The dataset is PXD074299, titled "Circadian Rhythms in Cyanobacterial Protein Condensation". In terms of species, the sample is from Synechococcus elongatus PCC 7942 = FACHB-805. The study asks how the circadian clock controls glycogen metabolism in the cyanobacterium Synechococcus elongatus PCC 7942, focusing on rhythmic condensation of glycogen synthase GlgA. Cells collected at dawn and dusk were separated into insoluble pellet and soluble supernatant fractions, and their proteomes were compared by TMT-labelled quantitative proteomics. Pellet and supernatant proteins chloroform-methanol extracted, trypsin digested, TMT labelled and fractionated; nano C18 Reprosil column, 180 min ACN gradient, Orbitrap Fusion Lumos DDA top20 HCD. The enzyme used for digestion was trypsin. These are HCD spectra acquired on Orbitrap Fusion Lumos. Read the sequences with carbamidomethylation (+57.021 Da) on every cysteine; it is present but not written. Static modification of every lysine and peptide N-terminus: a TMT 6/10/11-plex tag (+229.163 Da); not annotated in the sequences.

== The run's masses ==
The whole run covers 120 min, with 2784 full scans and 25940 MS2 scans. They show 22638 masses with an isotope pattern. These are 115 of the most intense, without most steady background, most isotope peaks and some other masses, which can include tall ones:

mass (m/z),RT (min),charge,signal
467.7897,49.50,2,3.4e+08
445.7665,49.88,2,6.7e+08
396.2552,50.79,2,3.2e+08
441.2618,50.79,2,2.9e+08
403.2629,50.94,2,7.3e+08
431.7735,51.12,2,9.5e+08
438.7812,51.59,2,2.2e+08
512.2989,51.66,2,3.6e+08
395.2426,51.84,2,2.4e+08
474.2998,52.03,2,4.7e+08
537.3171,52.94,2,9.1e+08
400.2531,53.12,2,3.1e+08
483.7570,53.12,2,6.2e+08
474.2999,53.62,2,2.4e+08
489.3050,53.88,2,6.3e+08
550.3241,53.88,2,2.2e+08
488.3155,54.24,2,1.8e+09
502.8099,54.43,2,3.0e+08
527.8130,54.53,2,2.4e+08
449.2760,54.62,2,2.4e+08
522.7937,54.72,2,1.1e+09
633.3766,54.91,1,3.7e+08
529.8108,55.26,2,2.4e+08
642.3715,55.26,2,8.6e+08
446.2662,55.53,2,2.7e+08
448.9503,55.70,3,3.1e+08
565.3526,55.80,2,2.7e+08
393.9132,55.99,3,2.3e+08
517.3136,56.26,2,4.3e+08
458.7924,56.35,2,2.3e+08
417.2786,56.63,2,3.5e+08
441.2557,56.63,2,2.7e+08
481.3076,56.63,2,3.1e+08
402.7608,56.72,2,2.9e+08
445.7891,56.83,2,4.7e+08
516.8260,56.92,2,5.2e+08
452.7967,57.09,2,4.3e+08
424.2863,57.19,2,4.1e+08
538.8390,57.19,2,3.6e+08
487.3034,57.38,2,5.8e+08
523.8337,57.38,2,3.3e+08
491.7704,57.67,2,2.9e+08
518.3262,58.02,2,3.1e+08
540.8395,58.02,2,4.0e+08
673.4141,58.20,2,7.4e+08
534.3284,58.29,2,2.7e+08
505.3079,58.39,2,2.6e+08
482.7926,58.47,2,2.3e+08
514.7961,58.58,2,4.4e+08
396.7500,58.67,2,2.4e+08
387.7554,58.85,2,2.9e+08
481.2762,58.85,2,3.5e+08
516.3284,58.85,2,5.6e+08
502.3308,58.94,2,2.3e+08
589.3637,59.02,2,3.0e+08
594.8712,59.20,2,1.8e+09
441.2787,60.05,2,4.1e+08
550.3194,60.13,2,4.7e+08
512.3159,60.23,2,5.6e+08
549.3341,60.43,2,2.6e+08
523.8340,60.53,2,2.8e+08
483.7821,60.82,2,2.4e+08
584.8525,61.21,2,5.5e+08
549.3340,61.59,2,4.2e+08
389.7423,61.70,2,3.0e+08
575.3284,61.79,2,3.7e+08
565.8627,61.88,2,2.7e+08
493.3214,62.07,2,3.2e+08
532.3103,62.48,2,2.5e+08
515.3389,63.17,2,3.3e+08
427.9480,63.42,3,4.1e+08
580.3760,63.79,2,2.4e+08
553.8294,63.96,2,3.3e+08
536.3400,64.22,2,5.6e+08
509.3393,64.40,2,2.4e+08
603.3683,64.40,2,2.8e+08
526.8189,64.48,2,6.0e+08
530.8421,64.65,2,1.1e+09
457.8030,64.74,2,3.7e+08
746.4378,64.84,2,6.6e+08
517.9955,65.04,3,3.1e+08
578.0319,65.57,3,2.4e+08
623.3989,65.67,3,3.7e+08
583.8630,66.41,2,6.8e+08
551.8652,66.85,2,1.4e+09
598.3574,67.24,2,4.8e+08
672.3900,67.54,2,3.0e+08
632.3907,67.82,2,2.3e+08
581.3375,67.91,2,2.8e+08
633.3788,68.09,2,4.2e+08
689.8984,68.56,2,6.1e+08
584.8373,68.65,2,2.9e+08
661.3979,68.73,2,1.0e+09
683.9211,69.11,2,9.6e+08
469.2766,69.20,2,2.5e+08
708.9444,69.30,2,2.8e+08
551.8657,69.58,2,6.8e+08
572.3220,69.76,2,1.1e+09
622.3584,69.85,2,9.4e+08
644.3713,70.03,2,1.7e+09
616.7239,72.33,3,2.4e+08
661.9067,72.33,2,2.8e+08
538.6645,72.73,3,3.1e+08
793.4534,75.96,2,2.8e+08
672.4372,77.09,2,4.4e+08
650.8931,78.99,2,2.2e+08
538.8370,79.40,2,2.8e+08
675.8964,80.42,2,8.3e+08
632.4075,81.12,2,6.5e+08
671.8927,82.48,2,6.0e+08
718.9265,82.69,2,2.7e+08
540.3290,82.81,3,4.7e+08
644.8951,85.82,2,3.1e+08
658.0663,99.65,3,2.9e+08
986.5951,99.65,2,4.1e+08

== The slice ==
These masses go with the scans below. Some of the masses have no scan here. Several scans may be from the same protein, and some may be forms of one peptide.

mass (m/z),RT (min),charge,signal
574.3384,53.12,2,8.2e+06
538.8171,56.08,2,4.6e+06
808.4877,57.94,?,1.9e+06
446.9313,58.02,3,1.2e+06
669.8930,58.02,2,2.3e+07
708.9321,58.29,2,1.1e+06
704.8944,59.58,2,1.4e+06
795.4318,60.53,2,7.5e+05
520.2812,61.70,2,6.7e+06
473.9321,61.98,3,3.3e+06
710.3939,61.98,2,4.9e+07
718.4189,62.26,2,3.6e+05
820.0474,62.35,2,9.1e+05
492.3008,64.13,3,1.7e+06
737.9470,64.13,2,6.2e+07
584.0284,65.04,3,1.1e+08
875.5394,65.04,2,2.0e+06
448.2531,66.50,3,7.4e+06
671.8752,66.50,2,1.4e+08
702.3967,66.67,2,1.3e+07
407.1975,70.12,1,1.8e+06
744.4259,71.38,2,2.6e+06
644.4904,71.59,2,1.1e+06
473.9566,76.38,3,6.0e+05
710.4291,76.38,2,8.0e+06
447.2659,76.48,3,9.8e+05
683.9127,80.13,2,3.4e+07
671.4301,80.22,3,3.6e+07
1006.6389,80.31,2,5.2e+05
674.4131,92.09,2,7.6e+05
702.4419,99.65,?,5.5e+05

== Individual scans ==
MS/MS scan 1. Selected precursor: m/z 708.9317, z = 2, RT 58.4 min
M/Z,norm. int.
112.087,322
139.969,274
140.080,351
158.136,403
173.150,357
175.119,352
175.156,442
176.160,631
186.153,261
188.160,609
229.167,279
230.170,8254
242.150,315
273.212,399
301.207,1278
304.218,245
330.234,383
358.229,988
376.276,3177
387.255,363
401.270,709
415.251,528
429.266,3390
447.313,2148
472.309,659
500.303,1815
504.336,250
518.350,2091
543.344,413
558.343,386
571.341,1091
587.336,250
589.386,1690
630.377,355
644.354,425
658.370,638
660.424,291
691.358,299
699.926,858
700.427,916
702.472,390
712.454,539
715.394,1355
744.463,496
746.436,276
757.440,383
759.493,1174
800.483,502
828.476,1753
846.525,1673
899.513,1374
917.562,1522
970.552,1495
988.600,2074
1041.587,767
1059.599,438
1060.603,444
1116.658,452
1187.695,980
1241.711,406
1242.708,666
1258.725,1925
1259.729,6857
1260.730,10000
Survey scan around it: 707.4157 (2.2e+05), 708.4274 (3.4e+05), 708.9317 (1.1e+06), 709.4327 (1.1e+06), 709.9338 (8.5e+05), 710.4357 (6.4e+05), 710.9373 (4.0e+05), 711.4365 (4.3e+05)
Candidate peptides:
1. QAASGLAAAKA [very strong]
Peaks accounted for: 230.170 whole tag; 242.150 int. GLA; 330.234 a1; 358.229 b1; 387.255 y6^2; 401.270 a2; 429.266 b2; 447.313 y2; 472.309 a3; 500.303 b3; 518.350 y3; 587.336 b4; 589.386 y4; 644.354 b5; 660.424 y5; 699.926 parent-H2O^2; 700.427 parent-H2O^2 isotope; 757.440 b6; 800.483 a7; 828.476 b7; 899.513 b8; 917.562 y8; 970.552 b9; 988.600 y9

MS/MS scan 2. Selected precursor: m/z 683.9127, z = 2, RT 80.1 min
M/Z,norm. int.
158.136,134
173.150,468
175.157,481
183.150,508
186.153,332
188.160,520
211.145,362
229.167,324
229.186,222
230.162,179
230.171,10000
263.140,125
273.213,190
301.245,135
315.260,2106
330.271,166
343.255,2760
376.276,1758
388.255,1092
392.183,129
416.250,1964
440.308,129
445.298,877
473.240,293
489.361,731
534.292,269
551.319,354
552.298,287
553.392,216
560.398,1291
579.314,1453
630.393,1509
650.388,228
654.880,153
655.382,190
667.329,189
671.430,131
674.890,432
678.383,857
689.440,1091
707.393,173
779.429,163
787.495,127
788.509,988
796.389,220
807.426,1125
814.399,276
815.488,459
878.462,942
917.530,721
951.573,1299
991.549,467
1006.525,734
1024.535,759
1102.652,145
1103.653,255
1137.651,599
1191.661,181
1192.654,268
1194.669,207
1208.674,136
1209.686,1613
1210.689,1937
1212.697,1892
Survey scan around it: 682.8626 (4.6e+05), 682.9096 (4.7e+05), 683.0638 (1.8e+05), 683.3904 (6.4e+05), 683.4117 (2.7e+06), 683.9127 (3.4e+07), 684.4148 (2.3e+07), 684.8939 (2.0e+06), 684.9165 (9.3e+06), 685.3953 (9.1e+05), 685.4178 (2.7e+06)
Candidate peptides:
1. WYVEALK [very strong]
Peaks accounted for: 230.171 whole tag; 376.276 y1; 388.255 a1; 392.183 int. YVE; 416.250 b1; 489.361 y2; 551.319 a2; 560.398 y3; 579.314 b2; 650.388 a3; 671.430 y4-H2O; 678.383 b3; 689.440 y4; 779.429 a4; 788.509 y5; 807.426 b4; 878.462 b5; 951.573 y6; 991.549 b6

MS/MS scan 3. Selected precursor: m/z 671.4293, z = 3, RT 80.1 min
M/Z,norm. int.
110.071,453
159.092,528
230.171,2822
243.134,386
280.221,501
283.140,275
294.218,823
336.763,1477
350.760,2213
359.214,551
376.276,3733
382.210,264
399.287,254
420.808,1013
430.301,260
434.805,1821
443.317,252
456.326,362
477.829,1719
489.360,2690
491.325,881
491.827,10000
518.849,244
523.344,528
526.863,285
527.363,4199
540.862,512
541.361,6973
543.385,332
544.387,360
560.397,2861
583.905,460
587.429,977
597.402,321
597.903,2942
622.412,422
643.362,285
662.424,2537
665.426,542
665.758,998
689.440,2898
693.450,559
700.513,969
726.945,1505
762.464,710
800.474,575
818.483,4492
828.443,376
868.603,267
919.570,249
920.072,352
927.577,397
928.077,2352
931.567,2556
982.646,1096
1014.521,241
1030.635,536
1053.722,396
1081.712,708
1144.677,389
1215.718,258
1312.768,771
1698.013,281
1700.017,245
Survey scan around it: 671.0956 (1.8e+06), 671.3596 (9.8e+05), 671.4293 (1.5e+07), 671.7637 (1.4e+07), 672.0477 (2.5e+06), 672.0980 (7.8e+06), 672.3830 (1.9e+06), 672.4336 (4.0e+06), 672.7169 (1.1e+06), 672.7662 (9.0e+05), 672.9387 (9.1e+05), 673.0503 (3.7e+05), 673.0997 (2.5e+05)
Candidate peptides:
1. KLPANVIEEALK [very strong]
Peaks accounted for: 230.171 whole tag; 243.134 int. IE; 283.140 int. PAN; 294.218 b1^2; 350.760 b2^2; 376.276 y1; 382.210 int. PANV; 399.287 b3^2; 434.805 b4^2; 489.360 y2; 491.827 b5^2; 541.361 b6^2; 560.397 y3; 587.429 b1; 597.903 b7^2; 662.424 b8^2; 665.426 parent-H2O^3; 665.758 parent-NH3^3; 689.440 y4; 700.513 b2; 726.945 b9^2; 762.464 b10^2; 800.474 y5-H2O; 818.483 y5; 868.603 b4; 931.567 y6; 982.646 b5; 1030.635 y7; 1053.722 a6; 1081.712 b6; 1144.677 y8; 1215.718 y9; 1312.768 y10
Likely interfering peptide: GDGIAQGWLGHAVFK/3 at m/z 672.05, with 523.344 y2; 622.412 y3; 643.362 b5; 693.450 y4; 828.443 b7; 1014.521 b8

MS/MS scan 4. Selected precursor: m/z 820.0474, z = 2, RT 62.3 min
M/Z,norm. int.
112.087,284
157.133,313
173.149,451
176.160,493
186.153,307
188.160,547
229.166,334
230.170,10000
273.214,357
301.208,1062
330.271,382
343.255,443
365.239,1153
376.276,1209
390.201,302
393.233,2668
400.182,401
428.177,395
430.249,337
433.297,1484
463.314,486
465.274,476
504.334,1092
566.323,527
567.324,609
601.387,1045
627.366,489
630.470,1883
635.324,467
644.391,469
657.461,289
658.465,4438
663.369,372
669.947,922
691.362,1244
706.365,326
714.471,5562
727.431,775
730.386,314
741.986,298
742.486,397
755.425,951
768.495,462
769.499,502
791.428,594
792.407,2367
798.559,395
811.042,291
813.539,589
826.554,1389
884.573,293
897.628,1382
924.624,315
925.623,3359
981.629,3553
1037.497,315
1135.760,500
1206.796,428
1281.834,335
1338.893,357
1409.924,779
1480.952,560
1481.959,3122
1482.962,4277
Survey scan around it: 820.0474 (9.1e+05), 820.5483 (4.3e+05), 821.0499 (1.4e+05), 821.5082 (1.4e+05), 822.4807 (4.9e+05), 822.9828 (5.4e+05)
Candidate peptides:
1. AKPAVPLAGK [very strong]
Peaks accounted for: 230.170 whole tag; 273.214 a1; 301.208 b1; 376.276 y1; 433.297 y2; 463.314 b5^2; 504.334 y3; 630.470 a2; 658.465 b2; 669.947 y9^2; 714.471 y5; 798.559 a4; 811.042 parent-H2O^2; 813.539 y6; 826.554 b4; 884.573 y7; 897.628 a5; 925.623 b5; 981.629 y8; 1135.760 b7; 1206.796 b8; 1338.893 y9

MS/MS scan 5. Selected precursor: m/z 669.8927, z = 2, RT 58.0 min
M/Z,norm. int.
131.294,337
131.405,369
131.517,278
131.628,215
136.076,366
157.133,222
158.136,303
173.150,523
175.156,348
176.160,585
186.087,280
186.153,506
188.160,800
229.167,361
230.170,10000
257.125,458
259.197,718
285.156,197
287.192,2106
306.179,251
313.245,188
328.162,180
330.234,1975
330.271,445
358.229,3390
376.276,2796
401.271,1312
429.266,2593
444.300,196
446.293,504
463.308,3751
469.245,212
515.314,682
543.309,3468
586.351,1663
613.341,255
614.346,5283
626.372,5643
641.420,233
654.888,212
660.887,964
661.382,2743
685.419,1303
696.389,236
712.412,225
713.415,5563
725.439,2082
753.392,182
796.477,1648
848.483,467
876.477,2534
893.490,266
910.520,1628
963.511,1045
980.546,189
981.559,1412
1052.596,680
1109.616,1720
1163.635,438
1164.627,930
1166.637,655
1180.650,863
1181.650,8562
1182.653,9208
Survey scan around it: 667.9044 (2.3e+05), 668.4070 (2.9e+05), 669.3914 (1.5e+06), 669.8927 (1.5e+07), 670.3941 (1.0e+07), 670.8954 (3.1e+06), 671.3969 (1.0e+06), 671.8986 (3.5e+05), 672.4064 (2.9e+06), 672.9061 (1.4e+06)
Candidate peptides:
1. GAANAVYSK [very strong]
Peaks accounted for: 136.076 Imm-Y; 186.087 int. AN; 230.170 whole tag; 257.125 int. AAN; 259.197 a1; 285.156 int. NAV; 287.192 b1; 328.162 int. AANA; 330.234 a2; 358.229 b2; 376.276 y1; 401.271 a3; 429.266 b3; 463.308 y2; 515.314 a4; 543.309 b4; 586.351 a5; 614.346 b5; 626.372 y3; 660.887 parent-H2O^2; 661.382 parent-NH3^2; 685.419 a6; 696.389 b6-NH3; 713.415 b6; 725.439 y4; 796.477 y5; 848.483 a7; 876.477 b7; 893.490 y6-NH3; 910.520 y6; 963.511 b8; 981.559 y7; 1052.596 y8

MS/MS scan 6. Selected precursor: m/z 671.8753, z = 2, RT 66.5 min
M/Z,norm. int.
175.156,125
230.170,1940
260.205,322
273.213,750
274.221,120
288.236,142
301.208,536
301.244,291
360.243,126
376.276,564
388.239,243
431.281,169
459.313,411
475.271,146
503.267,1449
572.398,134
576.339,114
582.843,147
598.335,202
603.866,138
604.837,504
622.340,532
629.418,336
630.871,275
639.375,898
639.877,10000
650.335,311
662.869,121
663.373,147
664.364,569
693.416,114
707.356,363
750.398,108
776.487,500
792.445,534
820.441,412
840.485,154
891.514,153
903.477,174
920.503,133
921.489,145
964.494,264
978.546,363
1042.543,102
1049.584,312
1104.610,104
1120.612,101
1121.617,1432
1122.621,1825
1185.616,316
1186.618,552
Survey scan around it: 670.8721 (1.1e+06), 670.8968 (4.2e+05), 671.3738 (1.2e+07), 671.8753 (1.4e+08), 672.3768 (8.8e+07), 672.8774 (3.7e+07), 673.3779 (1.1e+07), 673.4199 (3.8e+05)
Candidate peptides:
1. ASDFGLM(+15.99)K [very strong]
Peaks accounted for: 230.170 whole tag; 273.213 a1; 274.221 a1 isotope; 301.208 b1; 360.243 a2; 376.276 y1; 388.239 b2; 459.313 y2-CH4SO; 475.271 a3; 503.267 b3; 572.398 y3-CH4SO; 622.340 a4; 629.418 y4-CH4SO; 639.877 parent-CH4SO^2; 650.335 b4; 662.869 parent-H2O^2; 663.373 parent-H2O^2 isotope; 693.416 y4; 707.356 b5; 776.487 y5-CH4SO; 792.445 a6; 820.441 b6; 840.485 y5; 891.514 y6-CH4SO; 903.477 b7-CH4SO; 978.546 y7-CH4SO; 1042.543 y7

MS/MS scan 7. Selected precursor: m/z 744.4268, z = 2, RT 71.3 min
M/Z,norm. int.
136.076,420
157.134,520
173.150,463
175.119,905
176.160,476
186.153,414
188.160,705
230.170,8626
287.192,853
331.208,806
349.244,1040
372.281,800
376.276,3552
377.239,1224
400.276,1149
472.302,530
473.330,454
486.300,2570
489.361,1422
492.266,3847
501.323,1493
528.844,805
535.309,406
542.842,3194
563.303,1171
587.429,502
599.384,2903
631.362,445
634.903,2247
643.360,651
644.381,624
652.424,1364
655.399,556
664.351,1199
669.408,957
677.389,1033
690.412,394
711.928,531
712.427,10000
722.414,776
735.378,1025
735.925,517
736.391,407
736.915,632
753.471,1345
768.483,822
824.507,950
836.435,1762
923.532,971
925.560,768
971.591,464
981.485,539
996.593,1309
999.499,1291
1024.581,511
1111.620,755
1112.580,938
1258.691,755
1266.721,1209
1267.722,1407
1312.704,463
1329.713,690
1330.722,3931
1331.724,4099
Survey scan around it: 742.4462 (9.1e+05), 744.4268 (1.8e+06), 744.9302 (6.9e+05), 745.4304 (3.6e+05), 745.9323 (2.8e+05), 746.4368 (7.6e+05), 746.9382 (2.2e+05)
Candidate peptides:
1. FDATATYIK [very strong]
Peaks accounted for: 136.076 Imm-Y; 230.170 whole tag; 349.244 a1; 376.276 y1; 377.239 b1; 489.361 y2; 492.266 b2; 535.309 a3; 563.303 b3; 652.424 y3; 664.351 b4; 753.471 y4; 824.507 y5; 836.435 b6; 925.560 y6; 981.485 b7-H2O; 996.593 y7; 999.499 b7; 1111.620 y8; 1112.580 b8

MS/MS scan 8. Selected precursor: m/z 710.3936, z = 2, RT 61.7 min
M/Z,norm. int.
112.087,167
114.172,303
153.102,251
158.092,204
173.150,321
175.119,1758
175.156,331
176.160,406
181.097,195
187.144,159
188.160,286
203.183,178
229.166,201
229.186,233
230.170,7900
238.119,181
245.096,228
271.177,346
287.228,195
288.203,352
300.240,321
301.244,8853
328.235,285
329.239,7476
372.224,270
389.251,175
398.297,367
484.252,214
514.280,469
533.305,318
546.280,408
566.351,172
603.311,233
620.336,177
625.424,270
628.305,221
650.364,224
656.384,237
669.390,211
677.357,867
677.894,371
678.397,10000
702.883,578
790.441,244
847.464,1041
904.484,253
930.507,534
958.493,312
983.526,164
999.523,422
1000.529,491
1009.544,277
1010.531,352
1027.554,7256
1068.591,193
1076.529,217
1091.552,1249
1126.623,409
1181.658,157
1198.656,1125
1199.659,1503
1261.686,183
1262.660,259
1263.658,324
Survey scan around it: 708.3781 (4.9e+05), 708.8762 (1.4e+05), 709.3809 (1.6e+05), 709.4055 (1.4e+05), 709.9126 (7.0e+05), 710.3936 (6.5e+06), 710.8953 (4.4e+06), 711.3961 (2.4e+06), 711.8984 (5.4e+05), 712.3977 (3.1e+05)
Candidate peptides:
1. VPM(+15.99)GIGSGSTIR [very strong]
Peaks accounted for: 112.087 Imm-R-NH3; 158.092 y1-NH3; 175.119 y1; 230.170 whole tag; 271.177 y2-NH3; 288.203 y2; 301.244 a1; 329.239 b1; 372.224 y3-NH3; 389.251 y3; 398.297 a2; 514.280 y11-CH4SO^2; 533.305 y5; 546.280 y11^2; 566.351 b4-CH4SO; 603.311 y6-NH3; 620.336 y6; 677.357 y7; 678.397 parent-CH4SO^2; 790.441 y8; 847.464 y9; 930.507 y10-CH4SO; 1027.554 y11-CH4SO; 1068.591 b10-CH4SO; 1091.552 y11; 1181.658 b11-CH4SO

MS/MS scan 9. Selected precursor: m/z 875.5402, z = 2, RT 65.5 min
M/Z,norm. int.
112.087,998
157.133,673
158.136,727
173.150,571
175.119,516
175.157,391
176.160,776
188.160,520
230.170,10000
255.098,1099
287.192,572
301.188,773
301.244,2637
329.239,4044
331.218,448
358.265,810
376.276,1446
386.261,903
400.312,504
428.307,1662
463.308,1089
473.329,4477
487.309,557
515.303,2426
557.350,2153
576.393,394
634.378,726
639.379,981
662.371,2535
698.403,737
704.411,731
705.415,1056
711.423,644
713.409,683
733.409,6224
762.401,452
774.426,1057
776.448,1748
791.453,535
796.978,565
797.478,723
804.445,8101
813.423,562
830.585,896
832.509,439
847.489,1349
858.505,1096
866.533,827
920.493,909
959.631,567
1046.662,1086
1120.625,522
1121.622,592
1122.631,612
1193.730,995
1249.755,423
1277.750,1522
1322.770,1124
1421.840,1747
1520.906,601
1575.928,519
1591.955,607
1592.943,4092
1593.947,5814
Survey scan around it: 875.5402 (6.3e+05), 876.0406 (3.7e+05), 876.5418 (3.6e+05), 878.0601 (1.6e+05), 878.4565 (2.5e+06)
Candidate peptides:
1. VVEFSEKPK [very strong]
Peaks accounted for: 230.170 whole tag; 301.244 a1; 329.239 b1; 358.265 y1-H2O; 376.276 y1; 400.312 a2; 428.307 b2; 473.329 y2; 557.350 b3; 639.379 b7^2; 711.423 y8^2; 791.453 b5; 830.585 y3; 866.533 parent-H2O^2; 920.493 b6; 959.631 y4; 1046.662 y5; 1193.730 y6; 1249.755 a7; 1277.750 b7; 1322.770 y7; 1421.840 y8

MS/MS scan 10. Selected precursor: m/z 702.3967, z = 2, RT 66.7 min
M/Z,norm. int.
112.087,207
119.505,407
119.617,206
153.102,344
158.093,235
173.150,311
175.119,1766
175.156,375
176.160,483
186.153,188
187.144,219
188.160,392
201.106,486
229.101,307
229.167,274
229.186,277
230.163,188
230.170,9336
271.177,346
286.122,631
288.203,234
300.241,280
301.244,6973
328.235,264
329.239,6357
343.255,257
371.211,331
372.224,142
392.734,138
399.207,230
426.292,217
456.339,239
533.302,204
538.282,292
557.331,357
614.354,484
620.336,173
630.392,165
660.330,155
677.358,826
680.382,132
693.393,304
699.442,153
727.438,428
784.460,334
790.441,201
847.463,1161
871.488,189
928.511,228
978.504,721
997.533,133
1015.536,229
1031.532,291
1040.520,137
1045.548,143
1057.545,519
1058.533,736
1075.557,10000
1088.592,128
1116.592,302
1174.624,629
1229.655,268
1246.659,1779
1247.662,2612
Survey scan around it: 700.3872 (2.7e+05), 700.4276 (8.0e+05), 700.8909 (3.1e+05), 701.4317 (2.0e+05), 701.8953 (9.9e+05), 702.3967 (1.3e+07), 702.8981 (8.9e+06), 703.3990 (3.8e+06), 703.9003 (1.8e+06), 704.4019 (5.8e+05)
Relative to scan 8, the neutral mass is about 15.99 Da lighter. The peaks in common include scan 8's b1, y1, y2, y5, y6, y7, y8 and y9. Shifted by that mass, divided by the ion's charge: scan 8's y11 to 1075.557, y11^2 to 538.282.
Candidate peptides:
1. VPMGIGSGSTIR [very strong]
Peaks accounted for: 112.087 Imm-R-NH3; 158.093 y1-NH3; 175.119 y1; 201.106 int. PM-CO; 229.101 int. PM; 230.170 whole tag; 271.177 y2-NH3; 286.122 int. PMG; 288.203 y2; 301.244 a1; 329.239 b1; 372.224 y3-NH3; 399.207 int. PMGI; 426.292 b2; 533.302 y5; 538.282 y11^2; 557.331 b3; 614.354 b4; 620.336 y6; 660.330 y7-NH3; 677.358 y7; 693.393 parent-H2O^2; 699.442 a5; 727.438 b5; 784.460 b6; 790.441 y8; 847.463 y9; 871.488 b7; 928.511 b8; 978.504 y10; 997.533 b9-H2O; 1015.536 b9; 1057.545 y11-H2O; 1058.533 y11-NH3; 1075.557 y11; 1088.592 a10; 1116.592 b10

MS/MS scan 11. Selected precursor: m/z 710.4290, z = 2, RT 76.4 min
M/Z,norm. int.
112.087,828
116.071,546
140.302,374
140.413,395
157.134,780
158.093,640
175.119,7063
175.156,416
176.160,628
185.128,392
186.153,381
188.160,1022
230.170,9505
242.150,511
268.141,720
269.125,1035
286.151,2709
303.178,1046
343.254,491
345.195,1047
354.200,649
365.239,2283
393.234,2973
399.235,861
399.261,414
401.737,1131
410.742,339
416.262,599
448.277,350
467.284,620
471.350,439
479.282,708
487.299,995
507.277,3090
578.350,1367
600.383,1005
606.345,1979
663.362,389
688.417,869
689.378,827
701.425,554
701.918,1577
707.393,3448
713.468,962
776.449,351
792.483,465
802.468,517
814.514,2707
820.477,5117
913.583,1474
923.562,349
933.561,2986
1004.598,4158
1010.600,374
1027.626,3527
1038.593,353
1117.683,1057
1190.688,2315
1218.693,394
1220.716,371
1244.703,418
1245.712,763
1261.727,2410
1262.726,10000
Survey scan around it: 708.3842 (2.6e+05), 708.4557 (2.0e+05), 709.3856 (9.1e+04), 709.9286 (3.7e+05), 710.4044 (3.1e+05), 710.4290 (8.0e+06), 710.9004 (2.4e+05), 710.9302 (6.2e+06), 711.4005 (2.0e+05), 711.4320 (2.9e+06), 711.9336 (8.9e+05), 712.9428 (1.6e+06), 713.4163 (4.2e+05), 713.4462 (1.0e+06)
Candidate peptides:
1. YNVTLLAIQR [very strong]
Peaks accounted for: 112.087 Imm-R-NH3; 157.134 int. LA-CO; 158.093 y1-NH3; 175.119 y1; 185.128 int. LA; 230.170 whole tag; 242.150 int. IQ; 286.151 y2-NH3; 303.178 y2; 365.239 a1; 393.234 b1; 399.235 y3-NH3; 399.261 int. TLLA; 416.262 y3; 479.282 a2; 487.299 y4; 507.277 b2; 578.350 a3; 600.383 y5; 606.345 b3; 689.378 b4-H2O; 701.425 parent-H2O^2; 701.918 parent-NH3^2; 707.393 b4; 713.468 y6; 792.483 a5; 802.468 b5-H2O; 814.514 y7; 820.477 b5; 913.583 y8; 933.561 b6; 1004.598 b7; 1010.600 y9-NH3; 1027.626 y9; 1117.683 b8

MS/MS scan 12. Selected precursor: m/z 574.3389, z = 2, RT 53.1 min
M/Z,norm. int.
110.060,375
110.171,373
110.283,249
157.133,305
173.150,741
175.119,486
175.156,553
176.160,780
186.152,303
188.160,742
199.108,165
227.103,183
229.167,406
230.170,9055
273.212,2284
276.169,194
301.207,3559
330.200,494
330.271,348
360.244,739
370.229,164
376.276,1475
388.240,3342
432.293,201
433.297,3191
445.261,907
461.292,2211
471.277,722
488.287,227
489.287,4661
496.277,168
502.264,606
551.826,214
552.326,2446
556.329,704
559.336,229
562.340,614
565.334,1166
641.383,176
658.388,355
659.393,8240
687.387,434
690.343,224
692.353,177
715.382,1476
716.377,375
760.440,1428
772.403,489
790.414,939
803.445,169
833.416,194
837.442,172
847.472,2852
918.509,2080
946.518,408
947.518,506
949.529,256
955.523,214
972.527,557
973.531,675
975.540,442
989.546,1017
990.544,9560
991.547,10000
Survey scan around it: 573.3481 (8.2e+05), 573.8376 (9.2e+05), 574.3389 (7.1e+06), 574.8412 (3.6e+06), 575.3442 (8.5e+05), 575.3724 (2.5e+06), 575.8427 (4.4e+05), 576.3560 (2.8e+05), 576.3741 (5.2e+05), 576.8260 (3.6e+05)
Candidate peptides:
1. ASTPEGK [very strong]
Peaks accounted for: 199.108 int. TP; 227.103 int. PE; 230.170 whole tag; 273.212 a1; 301.207 b1; 330.200 y4^2; 360.244 a2; 370.229 b2-H2O; 376.276 y1; 388.240 b2; 433.297 y2; 461.292 a3; 471.277 b3-H2O; 489.287 b3; 562.340 y3; 565.334 parent-H2O^2; 641.383 y4-H2O; 659.393 y4; 687.387 a5; 715.382 b5; 716.377 b5 isotope; 760.440 y5; 772.403 b6; 847.472 y6

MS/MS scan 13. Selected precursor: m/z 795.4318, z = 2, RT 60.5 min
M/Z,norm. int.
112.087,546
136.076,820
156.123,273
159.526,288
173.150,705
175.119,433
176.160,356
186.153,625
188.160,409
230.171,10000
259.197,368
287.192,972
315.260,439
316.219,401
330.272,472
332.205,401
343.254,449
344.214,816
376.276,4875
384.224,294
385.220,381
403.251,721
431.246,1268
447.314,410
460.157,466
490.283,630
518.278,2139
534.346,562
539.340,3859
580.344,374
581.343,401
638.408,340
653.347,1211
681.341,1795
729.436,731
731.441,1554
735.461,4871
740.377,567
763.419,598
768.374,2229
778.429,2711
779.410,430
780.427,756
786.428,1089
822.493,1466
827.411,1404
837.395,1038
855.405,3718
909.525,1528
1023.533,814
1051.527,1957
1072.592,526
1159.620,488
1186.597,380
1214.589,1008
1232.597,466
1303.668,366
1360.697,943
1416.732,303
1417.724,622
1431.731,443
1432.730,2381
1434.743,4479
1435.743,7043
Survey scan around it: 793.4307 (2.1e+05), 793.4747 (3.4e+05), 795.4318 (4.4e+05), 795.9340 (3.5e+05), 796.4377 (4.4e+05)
Candidate peptides:
1. GGSSYSSPVYK [very strong]
Peaks accounted for: 136.076 Imm-Y; 230.171 whole tag; 259.197 a1; 287.192 b1; 316.219 a2; 344.214 b2; 376.276 y1; 403.251 a3; 431.246 b3; 490.283 a4; 518.278 b4; 539.340 y2; 638.408 y3; 653.347 a5; 681.341 b5; 735.461 y4; 740.377 a6; 768.374 b6; 786.428 parent-H2O^2; 822.493 y5; 827.411 a7; 837.395 b7-H2O; 855.405 b7; 909.525 y6; 1023.533 a9; 1051.527 b9; 1072.592 y7; 1159.620 y8; 1186.597 a10; 1214.589 b10; 1303.668 y10

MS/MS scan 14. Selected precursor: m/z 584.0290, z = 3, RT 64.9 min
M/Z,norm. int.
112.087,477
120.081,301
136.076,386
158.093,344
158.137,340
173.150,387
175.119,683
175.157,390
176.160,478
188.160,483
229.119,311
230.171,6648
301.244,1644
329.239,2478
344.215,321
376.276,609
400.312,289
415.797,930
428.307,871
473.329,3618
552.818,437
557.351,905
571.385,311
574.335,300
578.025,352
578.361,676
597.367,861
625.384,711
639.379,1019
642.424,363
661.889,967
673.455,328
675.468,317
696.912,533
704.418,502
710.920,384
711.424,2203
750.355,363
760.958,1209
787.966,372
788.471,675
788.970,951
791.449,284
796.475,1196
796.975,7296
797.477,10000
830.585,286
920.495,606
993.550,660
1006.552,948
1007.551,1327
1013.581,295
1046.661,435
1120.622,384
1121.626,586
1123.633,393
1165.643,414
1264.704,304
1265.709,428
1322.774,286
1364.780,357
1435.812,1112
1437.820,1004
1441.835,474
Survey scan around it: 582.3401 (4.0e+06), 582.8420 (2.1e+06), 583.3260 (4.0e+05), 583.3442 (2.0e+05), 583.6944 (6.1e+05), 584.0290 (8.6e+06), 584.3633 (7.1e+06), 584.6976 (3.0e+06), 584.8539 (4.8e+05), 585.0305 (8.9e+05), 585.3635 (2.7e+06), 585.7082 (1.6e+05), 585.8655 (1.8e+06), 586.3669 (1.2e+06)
The same neutral mass as scan 9, in a different charge state. Shared peaks include scan 9's b6, b7^2, y1, y2, y3, y5, y7 and y8^2.
Candidate peptides:
1. VVEFSEKPK [very strong]
Peaks accounted for: 120.081 Imm-F; 230.171 whole tag; 301.244 a1; 329.239 b1; 376.276 y1; 400.312 a2; 415.797 y3^2; 428.307 b2; 473.329 y2; 557.351 b3; 574.335 int. SEK; 578.025 parent-H2O^3; 578.361 parent-H2O^3 isotope; 597.367 y6^2; 639.379 b7^2; 661.889 y7^2; 704.418 b4; 711.424 y8^2; 791.449 b5; 830.585 y3; 920.495 b6; 1046.661 y5; 1322.774 y7

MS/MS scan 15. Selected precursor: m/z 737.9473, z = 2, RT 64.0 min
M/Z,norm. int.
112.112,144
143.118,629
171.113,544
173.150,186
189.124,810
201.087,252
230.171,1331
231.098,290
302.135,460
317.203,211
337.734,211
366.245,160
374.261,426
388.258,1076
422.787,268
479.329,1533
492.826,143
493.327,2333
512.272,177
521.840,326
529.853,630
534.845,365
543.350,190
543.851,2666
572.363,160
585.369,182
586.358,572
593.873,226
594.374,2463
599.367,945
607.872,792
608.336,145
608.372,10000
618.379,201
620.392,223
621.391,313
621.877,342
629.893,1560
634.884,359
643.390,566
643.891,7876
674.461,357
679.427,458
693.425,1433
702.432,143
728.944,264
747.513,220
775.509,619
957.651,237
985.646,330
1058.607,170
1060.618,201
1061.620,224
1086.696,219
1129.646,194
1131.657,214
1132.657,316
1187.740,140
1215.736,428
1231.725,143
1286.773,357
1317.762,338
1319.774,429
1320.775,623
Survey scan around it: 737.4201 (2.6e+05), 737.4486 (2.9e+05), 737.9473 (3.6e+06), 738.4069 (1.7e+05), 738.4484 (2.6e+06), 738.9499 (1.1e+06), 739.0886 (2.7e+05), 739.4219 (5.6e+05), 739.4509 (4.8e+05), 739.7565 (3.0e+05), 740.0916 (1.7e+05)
Candidate peptides:
1. SKTPLTEAVA [very strong]
Peaks accounted for: 171.113 y2-H2O; 189.124 y2; 201.087 int. EA; 230.171 whole tag; 231.098 int. TE; 302.135 int. TEA; 317.203 b1; 493.327 b5^2; 512.272 int. PLTEA; 534.845 b6-H2O^2; 543.851 b6^2; 599.367 b7-H2O^2; 608.372 b7^2; 634.884 b8-H2O^2; 643.891 b8^2; 674.461 b2; 693.425 b9^2; 728.944 parent-H2O^2; 747.513 a3; 775.509 b3; 957.651 a5; 985.646 b5; 1086.696 b6; 1187.740 a7; 1215.736 b7; 1286.773 b8

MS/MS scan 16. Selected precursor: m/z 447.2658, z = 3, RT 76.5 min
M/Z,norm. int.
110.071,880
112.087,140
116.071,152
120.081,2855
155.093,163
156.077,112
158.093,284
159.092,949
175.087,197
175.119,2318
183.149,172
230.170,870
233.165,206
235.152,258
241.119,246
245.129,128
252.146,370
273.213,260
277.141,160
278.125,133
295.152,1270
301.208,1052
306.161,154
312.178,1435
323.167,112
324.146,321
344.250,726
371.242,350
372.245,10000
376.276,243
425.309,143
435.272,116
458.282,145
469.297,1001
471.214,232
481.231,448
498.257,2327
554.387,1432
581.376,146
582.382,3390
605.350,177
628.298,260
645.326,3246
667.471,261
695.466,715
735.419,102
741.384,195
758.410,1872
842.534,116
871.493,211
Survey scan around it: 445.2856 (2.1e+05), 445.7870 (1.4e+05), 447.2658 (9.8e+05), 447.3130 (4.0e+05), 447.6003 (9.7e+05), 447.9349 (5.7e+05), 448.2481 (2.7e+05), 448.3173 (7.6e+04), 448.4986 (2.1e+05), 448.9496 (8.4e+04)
Candidate peptides:
1. AAPILFWHR [very strong]
Peaks accounted for: 110.071 Imm-H; 112.087 Imm-R-NH3; 120.081 Imm-F; 158.093 y1-NH3; 159.092 Imm-W; 175.119 y1; 230.170 whole tag; 241.119 y3-NH3^2; 273.213 a1; 295.152 y2-NH3; 301.208 b1; 312.178 y2; 323.167 y4^2; 324.146 int. WH; 344.250 a2; 372.245 b2; 469.297 b3; 471.214 int. FWH; 481.231 y3-NH3; 498.257 y3; 554.387 a4; 582.382 b4; 628.298 y4-NH3; 645.326 y4; 667.471 a5; 695.466 b5; 741.384 y5-NH3; 758.410 y5; 842.534 b6; 871.493 y6

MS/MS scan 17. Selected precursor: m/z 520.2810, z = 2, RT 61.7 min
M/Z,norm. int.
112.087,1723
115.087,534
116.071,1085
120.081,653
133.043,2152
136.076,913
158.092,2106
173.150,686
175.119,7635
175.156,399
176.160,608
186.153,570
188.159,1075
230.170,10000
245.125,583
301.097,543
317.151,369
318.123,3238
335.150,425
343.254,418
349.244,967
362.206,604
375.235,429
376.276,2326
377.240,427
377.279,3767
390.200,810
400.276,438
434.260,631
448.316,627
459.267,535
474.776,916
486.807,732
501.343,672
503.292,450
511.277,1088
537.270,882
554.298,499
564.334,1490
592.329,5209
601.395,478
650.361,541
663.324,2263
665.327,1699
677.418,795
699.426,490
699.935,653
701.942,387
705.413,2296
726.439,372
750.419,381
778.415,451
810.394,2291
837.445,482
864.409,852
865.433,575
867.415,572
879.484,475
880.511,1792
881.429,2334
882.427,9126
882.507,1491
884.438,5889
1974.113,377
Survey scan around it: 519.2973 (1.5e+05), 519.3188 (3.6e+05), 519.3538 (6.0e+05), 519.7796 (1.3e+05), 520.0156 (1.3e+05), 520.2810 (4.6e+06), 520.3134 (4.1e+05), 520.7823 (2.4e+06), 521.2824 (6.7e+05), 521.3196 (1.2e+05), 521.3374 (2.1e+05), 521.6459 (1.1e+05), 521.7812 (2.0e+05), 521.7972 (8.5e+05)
Candidate peptides:
1. FGSAICR [very strong]
Peaks accounted for: 112.087 Imm-R-NH3; 120.081 Imm-F; 133.043 Imm-C(cam); 158.092 y1-NH3; 175.119 y1; 230.170 whole tag; 318.123 y2-NH3; 335.150 y2; 349.244 a1; 377.240 b1; 434.260 b2; 511.277 parent-H2O^2; 564.334 a4; 592.329 b4; 663.324 y6; 677.418 a5; 705.413 b5

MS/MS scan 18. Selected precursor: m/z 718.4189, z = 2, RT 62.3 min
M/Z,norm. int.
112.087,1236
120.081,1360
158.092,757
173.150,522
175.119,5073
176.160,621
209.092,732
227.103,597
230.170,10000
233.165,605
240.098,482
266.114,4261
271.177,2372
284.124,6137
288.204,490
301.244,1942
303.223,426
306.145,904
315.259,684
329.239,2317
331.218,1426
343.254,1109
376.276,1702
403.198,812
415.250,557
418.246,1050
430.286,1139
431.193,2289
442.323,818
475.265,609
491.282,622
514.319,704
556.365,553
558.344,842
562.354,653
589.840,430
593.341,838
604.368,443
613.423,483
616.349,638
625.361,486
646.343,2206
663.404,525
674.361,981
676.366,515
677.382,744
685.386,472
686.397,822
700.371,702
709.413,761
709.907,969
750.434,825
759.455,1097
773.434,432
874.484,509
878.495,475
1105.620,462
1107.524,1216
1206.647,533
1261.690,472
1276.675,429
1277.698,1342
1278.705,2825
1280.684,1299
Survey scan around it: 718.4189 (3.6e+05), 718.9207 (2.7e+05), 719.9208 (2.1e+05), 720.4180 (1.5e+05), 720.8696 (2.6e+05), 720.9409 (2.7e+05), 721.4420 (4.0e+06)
Candidate peptides:
1. TVQQSTWK [strong]
Peaks accounted for: 230.170 whole tag; 303.223 a1; 331.218 b1; 376.276 y1; 430.286 b2; 558.344 b3; 562.354 y2; 663.404 y3; 686.397 b4; 709.413 parent-H2O^2; 709.907 parent-NH3^2; 750.434 y4; 773.434 b5; 874.484 b6; 878.495 y5; 1105.620 y7

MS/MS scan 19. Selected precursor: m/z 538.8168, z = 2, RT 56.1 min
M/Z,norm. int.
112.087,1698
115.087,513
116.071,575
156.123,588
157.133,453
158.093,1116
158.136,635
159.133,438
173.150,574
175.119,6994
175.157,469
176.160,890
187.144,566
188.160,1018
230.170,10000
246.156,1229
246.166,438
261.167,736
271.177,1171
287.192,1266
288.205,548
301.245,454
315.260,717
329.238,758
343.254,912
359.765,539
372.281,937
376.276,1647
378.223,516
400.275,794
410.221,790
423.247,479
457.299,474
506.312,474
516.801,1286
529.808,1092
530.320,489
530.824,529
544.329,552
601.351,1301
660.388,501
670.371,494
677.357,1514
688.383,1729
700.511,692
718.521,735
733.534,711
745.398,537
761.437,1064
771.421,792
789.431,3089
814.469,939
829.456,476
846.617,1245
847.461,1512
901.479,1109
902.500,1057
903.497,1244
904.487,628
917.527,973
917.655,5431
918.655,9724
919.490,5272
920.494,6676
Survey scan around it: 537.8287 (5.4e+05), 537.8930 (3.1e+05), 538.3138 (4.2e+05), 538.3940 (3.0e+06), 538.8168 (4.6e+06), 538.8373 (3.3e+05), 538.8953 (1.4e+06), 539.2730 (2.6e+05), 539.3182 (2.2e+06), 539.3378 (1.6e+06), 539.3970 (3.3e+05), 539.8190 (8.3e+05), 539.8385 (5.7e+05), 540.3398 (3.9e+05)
Compared with scan 10, the neutral mass is about 327.16 Da lighter. The peaks in common include that scan's y1, y2 and y7. Shifted by that mass: that scan's b4 to 287.192 (b1 here), b5 to 400.275 (b2 here), b6 to 457.299 (b3 here), b7 to 544.329 (b4 here), b8 to 601.351 (b5 here).
Candidate peptides:
1. GIGSGSTIR [very strong]
Peaks accounted for: 112.087 Imm-R-NH3; 158.093 y1-NH3; 175.119 y1; 230.170 whole tag; 271.177 y2-NH3; 287.192 b1; 288.205 y2; 372.281 a2; 400.275 b2; 457.299 b3; 529.808 parent-H2O^2; 544.329 b4; 601.351 b5; 660.388 a6; 670.371 b6-H2O; 677.357 y7; 688.383 b6; 761.437 a7; 771.421 b7-H2O; 789.431 b7

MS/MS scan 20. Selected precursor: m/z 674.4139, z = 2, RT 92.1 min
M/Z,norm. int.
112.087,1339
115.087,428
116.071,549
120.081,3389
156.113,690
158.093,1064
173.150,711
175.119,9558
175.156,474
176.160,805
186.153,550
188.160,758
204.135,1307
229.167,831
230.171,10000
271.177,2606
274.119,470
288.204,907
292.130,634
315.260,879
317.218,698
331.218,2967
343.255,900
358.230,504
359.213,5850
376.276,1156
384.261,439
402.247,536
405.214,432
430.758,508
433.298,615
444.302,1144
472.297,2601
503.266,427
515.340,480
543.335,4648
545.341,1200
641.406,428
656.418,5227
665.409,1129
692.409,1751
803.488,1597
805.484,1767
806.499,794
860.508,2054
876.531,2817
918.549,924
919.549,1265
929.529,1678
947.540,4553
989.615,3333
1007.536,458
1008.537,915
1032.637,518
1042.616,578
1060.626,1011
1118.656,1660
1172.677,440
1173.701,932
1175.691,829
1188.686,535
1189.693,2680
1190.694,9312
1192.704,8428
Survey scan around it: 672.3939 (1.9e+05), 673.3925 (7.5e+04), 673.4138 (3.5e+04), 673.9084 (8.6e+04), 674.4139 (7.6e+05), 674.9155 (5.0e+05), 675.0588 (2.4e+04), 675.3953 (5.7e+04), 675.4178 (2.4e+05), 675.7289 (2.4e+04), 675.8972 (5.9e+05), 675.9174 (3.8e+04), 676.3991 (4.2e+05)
Candidate peptides:
1. ELALFGSILR [very strong]
Peaks accounted for: 112.087 Imm-R-NH3; 120.081 Imm-F; 158.093 y1-NH3; 175.119 y1; 230.171 whole tag; 271.177 y2-NH3; 274.119 int. FGS-H2O; 288.204 y2; 292.130 int. FGS; 331.218 a1; 359.213 b1; 384.261 y3-NH3; 405.214 int. LFGS; 444.302 a2; 472.297 b2; 515.340 a3; 543.335 b3; 545.341 y5; 656.418 b4; 665.409 parent-H2O^2; 692.409 y6; 803.488 b5; 860.508 b6; 876.531 y8; 919.549 a7; 929.529 b7-H2O; 947.540 b7; 989.615 y9; 1032.637 a8; 1042.616 b8-H2O; 1060.626 b8; 1173.701 b9

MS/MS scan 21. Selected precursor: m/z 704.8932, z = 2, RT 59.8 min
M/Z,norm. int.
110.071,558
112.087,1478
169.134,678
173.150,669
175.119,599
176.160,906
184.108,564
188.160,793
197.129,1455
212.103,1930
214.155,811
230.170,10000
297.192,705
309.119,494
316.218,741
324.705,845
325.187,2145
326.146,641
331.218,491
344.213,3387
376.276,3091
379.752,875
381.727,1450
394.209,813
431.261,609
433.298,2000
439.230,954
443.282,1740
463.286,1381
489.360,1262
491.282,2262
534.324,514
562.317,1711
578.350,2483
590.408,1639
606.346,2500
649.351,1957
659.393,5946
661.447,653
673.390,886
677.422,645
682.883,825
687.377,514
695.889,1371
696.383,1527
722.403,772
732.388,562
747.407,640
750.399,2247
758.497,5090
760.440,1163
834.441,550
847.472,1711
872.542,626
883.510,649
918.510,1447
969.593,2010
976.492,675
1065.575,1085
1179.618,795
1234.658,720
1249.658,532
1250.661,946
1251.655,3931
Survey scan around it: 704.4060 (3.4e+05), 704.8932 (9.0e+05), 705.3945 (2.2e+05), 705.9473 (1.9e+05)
Compared with scan 12, this peptide measures about 261.11 Da heavier. The peaks in common include scan 12's y1, y2, y4 and y5. Shifted by that mass: that scan's b1 to 562.317 (b3 here), b2 to 649.351 (b4 here), b3 to 750.399 (b5 here), b5 to 976.492 (b7 here).
Candidate peptides:
1. NFASTPEGK [very strong]
Peaks accounted for: 230.170 whole tag; 316.218 a1; 344.213 b1; 376.276 y1; 433.298 y2; 463.286 a2; 491.282 b2; 534.324 a3; 562.317 b3; 649.351 b4; 659.393 y4; 695.889 parent-H2O^2; 696.383 parent-NH3^2; 722.403 a5; 732.388 b5-H2O; 750.399 b5; 760.440 y5; 918.510 y7; 976.492 b7; 1065.575 y8

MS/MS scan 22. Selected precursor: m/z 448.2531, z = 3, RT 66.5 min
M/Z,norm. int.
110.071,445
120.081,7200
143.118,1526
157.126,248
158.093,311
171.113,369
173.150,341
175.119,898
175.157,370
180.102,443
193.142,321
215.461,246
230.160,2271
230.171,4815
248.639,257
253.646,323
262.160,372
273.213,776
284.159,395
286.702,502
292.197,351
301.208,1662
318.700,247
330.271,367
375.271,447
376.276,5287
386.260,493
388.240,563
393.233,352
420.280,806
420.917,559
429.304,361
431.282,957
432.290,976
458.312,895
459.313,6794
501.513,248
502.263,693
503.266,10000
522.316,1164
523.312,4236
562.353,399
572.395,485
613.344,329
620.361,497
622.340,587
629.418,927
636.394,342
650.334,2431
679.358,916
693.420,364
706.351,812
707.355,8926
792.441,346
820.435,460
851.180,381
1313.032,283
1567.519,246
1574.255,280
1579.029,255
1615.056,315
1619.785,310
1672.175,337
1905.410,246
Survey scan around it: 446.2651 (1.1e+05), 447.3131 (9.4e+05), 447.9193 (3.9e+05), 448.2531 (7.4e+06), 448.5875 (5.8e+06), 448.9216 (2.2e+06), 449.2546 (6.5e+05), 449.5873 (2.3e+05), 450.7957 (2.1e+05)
The same neutral mass as scan 6, at another charge and at about the same time. Shared peaks include scan 6's b1, b2, b3, b4, b5, b6, y1 and y4.
Candidate peptides:
1. ASDFGLM(+15.99)K [very strong]
Peaks accounted for: 120.081 Imm-F; 143.118 int. GL-CO; 171.113 int. GL; 230.160 y2-CH4SO^2; 230.171 whole tag; 253.646 y2-NH3^2; 262.160 y2^2; 273.213 a1; 286.702 y3-CH4SO^2; 301.208 b1; 318.700 y3^2; 376.276 y1; 388.240 b2; 459.313 y2-CH4SO; 503.266 b3; 523.312 y2; 572.395 y3-CH4SO; 622.340 a4; 629.418 y4-CH4SO; 636.394 y3; 650.334 b4; 679.358 a5; 693.420 y4; 707.355 b5; 792.441 a6; 820.435 b6

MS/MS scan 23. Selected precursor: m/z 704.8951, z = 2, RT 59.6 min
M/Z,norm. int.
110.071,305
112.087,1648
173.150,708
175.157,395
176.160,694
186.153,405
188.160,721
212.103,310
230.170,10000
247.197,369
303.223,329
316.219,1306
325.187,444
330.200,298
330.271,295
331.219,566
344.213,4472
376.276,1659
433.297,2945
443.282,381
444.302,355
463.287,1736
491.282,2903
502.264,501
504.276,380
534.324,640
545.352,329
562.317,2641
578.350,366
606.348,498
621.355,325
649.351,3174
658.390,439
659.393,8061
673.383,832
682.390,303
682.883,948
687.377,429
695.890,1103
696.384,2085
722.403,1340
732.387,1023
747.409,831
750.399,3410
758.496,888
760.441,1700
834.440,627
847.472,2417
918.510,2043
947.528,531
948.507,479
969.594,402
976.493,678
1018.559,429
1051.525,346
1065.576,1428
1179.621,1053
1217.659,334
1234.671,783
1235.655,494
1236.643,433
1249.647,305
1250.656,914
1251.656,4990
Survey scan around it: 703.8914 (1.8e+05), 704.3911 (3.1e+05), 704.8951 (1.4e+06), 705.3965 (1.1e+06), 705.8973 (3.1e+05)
Same precursor as scan 21 and at about the same time. Recurring here: scan 21's b5, b7, y1, y2, y4, y5, y7 and y8.
Candidate peptides:
1. NFASTPEGK [very strong]
Peaks accounted for: 230.170 whole tag; 316.219 a1; 330.200 y4^2; 344.213 b1; 376.276 y1; 433.297 y2; 463.287 a2; 491.282 b2; 534.324 a3; 562.317 b3; 621.355 a4; 649.351 b4; 659.393 y4; 695.890 parent-H2O^2; 696.384 parent-NH3^2; 722.403 a5; 732.387 b5-H2O; 750.399 b5; 760.441 y5; 918.510 y7; 948.507 a7; 976.493 b7; 1065.576 y8

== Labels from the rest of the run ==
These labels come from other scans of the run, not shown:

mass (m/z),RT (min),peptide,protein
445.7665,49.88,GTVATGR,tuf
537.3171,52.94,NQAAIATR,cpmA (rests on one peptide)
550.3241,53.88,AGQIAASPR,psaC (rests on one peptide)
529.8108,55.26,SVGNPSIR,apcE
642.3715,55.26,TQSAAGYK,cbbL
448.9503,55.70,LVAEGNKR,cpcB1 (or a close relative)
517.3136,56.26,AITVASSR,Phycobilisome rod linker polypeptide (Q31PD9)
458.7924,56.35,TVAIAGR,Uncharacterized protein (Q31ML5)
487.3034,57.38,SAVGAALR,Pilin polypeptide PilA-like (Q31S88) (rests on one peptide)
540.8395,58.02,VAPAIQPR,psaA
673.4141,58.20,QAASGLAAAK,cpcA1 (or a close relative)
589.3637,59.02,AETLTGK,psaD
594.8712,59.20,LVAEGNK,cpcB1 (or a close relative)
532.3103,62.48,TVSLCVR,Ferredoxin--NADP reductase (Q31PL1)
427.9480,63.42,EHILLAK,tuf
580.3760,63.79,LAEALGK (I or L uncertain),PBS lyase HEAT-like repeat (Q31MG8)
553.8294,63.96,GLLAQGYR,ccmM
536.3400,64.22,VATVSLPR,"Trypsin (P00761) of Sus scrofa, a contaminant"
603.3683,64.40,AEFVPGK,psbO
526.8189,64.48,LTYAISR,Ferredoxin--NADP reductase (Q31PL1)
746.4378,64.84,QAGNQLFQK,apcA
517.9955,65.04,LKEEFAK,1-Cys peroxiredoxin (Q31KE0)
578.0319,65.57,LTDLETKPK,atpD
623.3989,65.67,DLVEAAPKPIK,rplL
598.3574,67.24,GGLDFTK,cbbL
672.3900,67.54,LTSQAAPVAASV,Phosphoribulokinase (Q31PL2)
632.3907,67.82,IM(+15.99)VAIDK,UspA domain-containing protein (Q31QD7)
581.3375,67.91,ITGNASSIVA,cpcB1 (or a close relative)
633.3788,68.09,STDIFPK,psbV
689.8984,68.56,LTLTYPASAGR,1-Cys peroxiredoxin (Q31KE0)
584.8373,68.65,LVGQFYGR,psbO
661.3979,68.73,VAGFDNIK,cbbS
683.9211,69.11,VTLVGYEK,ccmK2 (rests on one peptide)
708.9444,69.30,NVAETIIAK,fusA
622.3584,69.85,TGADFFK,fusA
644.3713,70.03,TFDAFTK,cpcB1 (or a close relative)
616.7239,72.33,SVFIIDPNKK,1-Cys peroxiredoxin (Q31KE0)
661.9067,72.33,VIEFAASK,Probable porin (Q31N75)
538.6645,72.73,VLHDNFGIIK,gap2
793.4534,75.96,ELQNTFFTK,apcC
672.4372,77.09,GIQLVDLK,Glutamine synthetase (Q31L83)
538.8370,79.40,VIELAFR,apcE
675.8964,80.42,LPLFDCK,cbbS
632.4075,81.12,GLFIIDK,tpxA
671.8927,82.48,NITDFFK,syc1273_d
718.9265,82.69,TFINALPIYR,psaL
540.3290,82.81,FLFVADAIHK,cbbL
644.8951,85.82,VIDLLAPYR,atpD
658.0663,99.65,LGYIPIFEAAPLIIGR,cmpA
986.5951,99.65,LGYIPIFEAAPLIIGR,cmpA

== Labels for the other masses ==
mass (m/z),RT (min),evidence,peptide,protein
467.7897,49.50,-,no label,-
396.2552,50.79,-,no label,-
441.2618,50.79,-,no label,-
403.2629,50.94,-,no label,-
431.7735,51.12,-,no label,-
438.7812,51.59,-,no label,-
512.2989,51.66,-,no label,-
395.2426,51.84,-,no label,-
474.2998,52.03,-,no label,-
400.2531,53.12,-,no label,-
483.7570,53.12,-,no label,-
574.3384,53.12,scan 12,ASTPEGK,cpcA1 (or a close relative)
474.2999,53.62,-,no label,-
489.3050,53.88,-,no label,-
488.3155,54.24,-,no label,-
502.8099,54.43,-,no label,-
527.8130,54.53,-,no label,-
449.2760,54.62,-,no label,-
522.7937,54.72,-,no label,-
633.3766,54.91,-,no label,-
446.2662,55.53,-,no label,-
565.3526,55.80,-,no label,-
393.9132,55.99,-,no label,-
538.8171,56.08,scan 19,GIGSGSTIR,glgC
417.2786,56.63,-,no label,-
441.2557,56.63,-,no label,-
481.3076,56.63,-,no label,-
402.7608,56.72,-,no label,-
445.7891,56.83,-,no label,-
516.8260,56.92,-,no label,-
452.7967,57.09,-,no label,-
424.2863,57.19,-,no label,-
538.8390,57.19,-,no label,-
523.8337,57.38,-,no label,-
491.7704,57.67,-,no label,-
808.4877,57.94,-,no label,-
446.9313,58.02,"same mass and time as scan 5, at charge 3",GAANAVYSK,cpcA1 (or a close relative)
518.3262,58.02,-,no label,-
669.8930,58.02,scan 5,GAANAVYSK,cpcA1 (or a close relative)
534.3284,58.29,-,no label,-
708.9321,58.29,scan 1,QAASGLAAAKA,cpcA1 (or a close relative)
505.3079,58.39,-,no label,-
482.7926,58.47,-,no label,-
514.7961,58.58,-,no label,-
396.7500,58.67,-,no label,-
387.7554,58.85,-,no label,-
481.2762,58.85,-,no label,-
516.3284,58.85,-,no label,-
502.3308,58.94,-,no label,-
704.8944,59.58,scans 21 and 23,NFASTPEGK,cpcA1 (or a close relative)
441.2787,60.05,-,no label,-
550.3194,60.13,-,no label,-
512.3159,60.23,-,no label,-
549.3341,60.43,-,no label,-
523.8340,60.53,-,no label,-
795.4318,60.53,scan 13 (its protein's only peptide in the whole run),GGSSYSSPVYK,Secreted protein (Q31PT4) (rests on one peptide)
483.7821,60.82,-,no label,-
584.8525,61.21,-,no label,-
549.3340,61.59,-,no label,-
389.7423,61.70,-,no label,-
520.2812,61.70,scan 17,FGSAICR,TrkA family potassium uptake protein (Q31PA8)
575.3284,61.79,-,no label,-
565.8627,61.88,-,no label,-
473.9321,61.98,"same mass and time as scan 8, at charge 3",VPM(+15.99)GIGSGSTIR,glgC
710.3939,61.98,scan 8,VPM(+15.99)GIGSGSTIR,glgC
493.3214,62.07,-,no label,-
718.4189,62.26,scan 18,TVQQSTWK,TrkA family potassium uptake protein (Q31PA8)
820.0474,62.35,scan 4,AKPAVPLAGK,glgC
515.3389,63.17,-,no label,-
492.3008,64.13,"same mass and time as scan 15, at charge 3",SKTPLTEAVA,cpcA1 (or a close relative)
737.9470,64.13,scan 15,SKTPLTEAVA,cpcA1 (or a close relative)
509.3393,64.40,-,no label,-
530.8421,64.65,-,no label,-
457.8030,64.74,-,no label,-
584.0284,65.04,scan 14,VVEFSEKPK,glgC
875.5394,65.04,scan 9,VVEFSEKPK,glgC
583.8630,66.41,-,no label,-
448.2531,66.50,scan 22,ASDFGLM(+15.99)K,glgC
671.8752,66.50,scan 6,ASDFGLM(+15.99)K,glgC
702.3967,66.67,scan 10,VPMGIGSGSTIR,glgC
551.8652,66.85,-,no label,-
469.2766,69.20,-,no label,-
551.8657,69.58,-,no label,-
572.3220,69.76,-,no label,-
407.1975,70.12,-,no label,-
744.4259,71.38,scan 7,FDATATYIK,phr
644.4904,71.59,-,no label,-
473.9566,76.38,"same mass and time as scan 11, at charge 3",YNVTLLAIQR,TrkA family potassium uptake protein (Q31PA8)
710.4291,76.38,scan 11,YNVTLLAIQR,TrkA family potassium uptake protein (Q31PA8)
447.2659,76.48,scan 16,AAPILFWHR,phr
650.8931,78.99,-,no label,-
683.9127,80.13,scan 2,WYVEALK,cpcA1 (or a close relative)
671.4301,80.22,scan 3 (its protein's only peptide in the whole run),KLPANVIEEALK,nusA (rests on one peptide)
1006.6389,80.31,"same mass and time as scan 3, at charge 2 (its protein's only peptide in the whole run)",KLPANVIEEALK,nusA (rests on one peptide)
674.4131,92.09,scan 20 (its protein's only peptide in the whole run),ELALFGSILR,Polymerase nucleotidyl transferase domain-containing protein (Q31RL3) (rests on one peptide)
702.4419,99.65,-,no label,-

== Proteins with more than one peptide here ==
- Scans 1, 2, 5, 12, 15, 21 and 23: 6 peptides of C-phycocyanin alpha subunit (cpcA1, P13530). These scans cover residues 2-11, 34-44, 55-63, 74-82 and 129-135 of its 163 residues. Each could also come from a close relative.
- Scans 4, 6, 8, 9, 10, 14, 19 and 22: 5 peptides of Glucose-1-phosphate adenylyltransferase (glgC, Q31QN4). These scans cover residues 25-34, 159-166, 173-181 and 366-377 of its 430 residues.
- Scans 7 and 16: 2 peptides of Deoxyribodipyrimidine photo-lyase (phr, P05327). These scans cover residues 2-10 and 415-423 of its 484 residues.
- Scans 11, 17 and 18: 3 peptides of TrkA family potassium uptake protein (Synpcc7942_1081, Q31PA8). These scans cover residues 2-9, 29-35 and 190-199 of its 233 residues.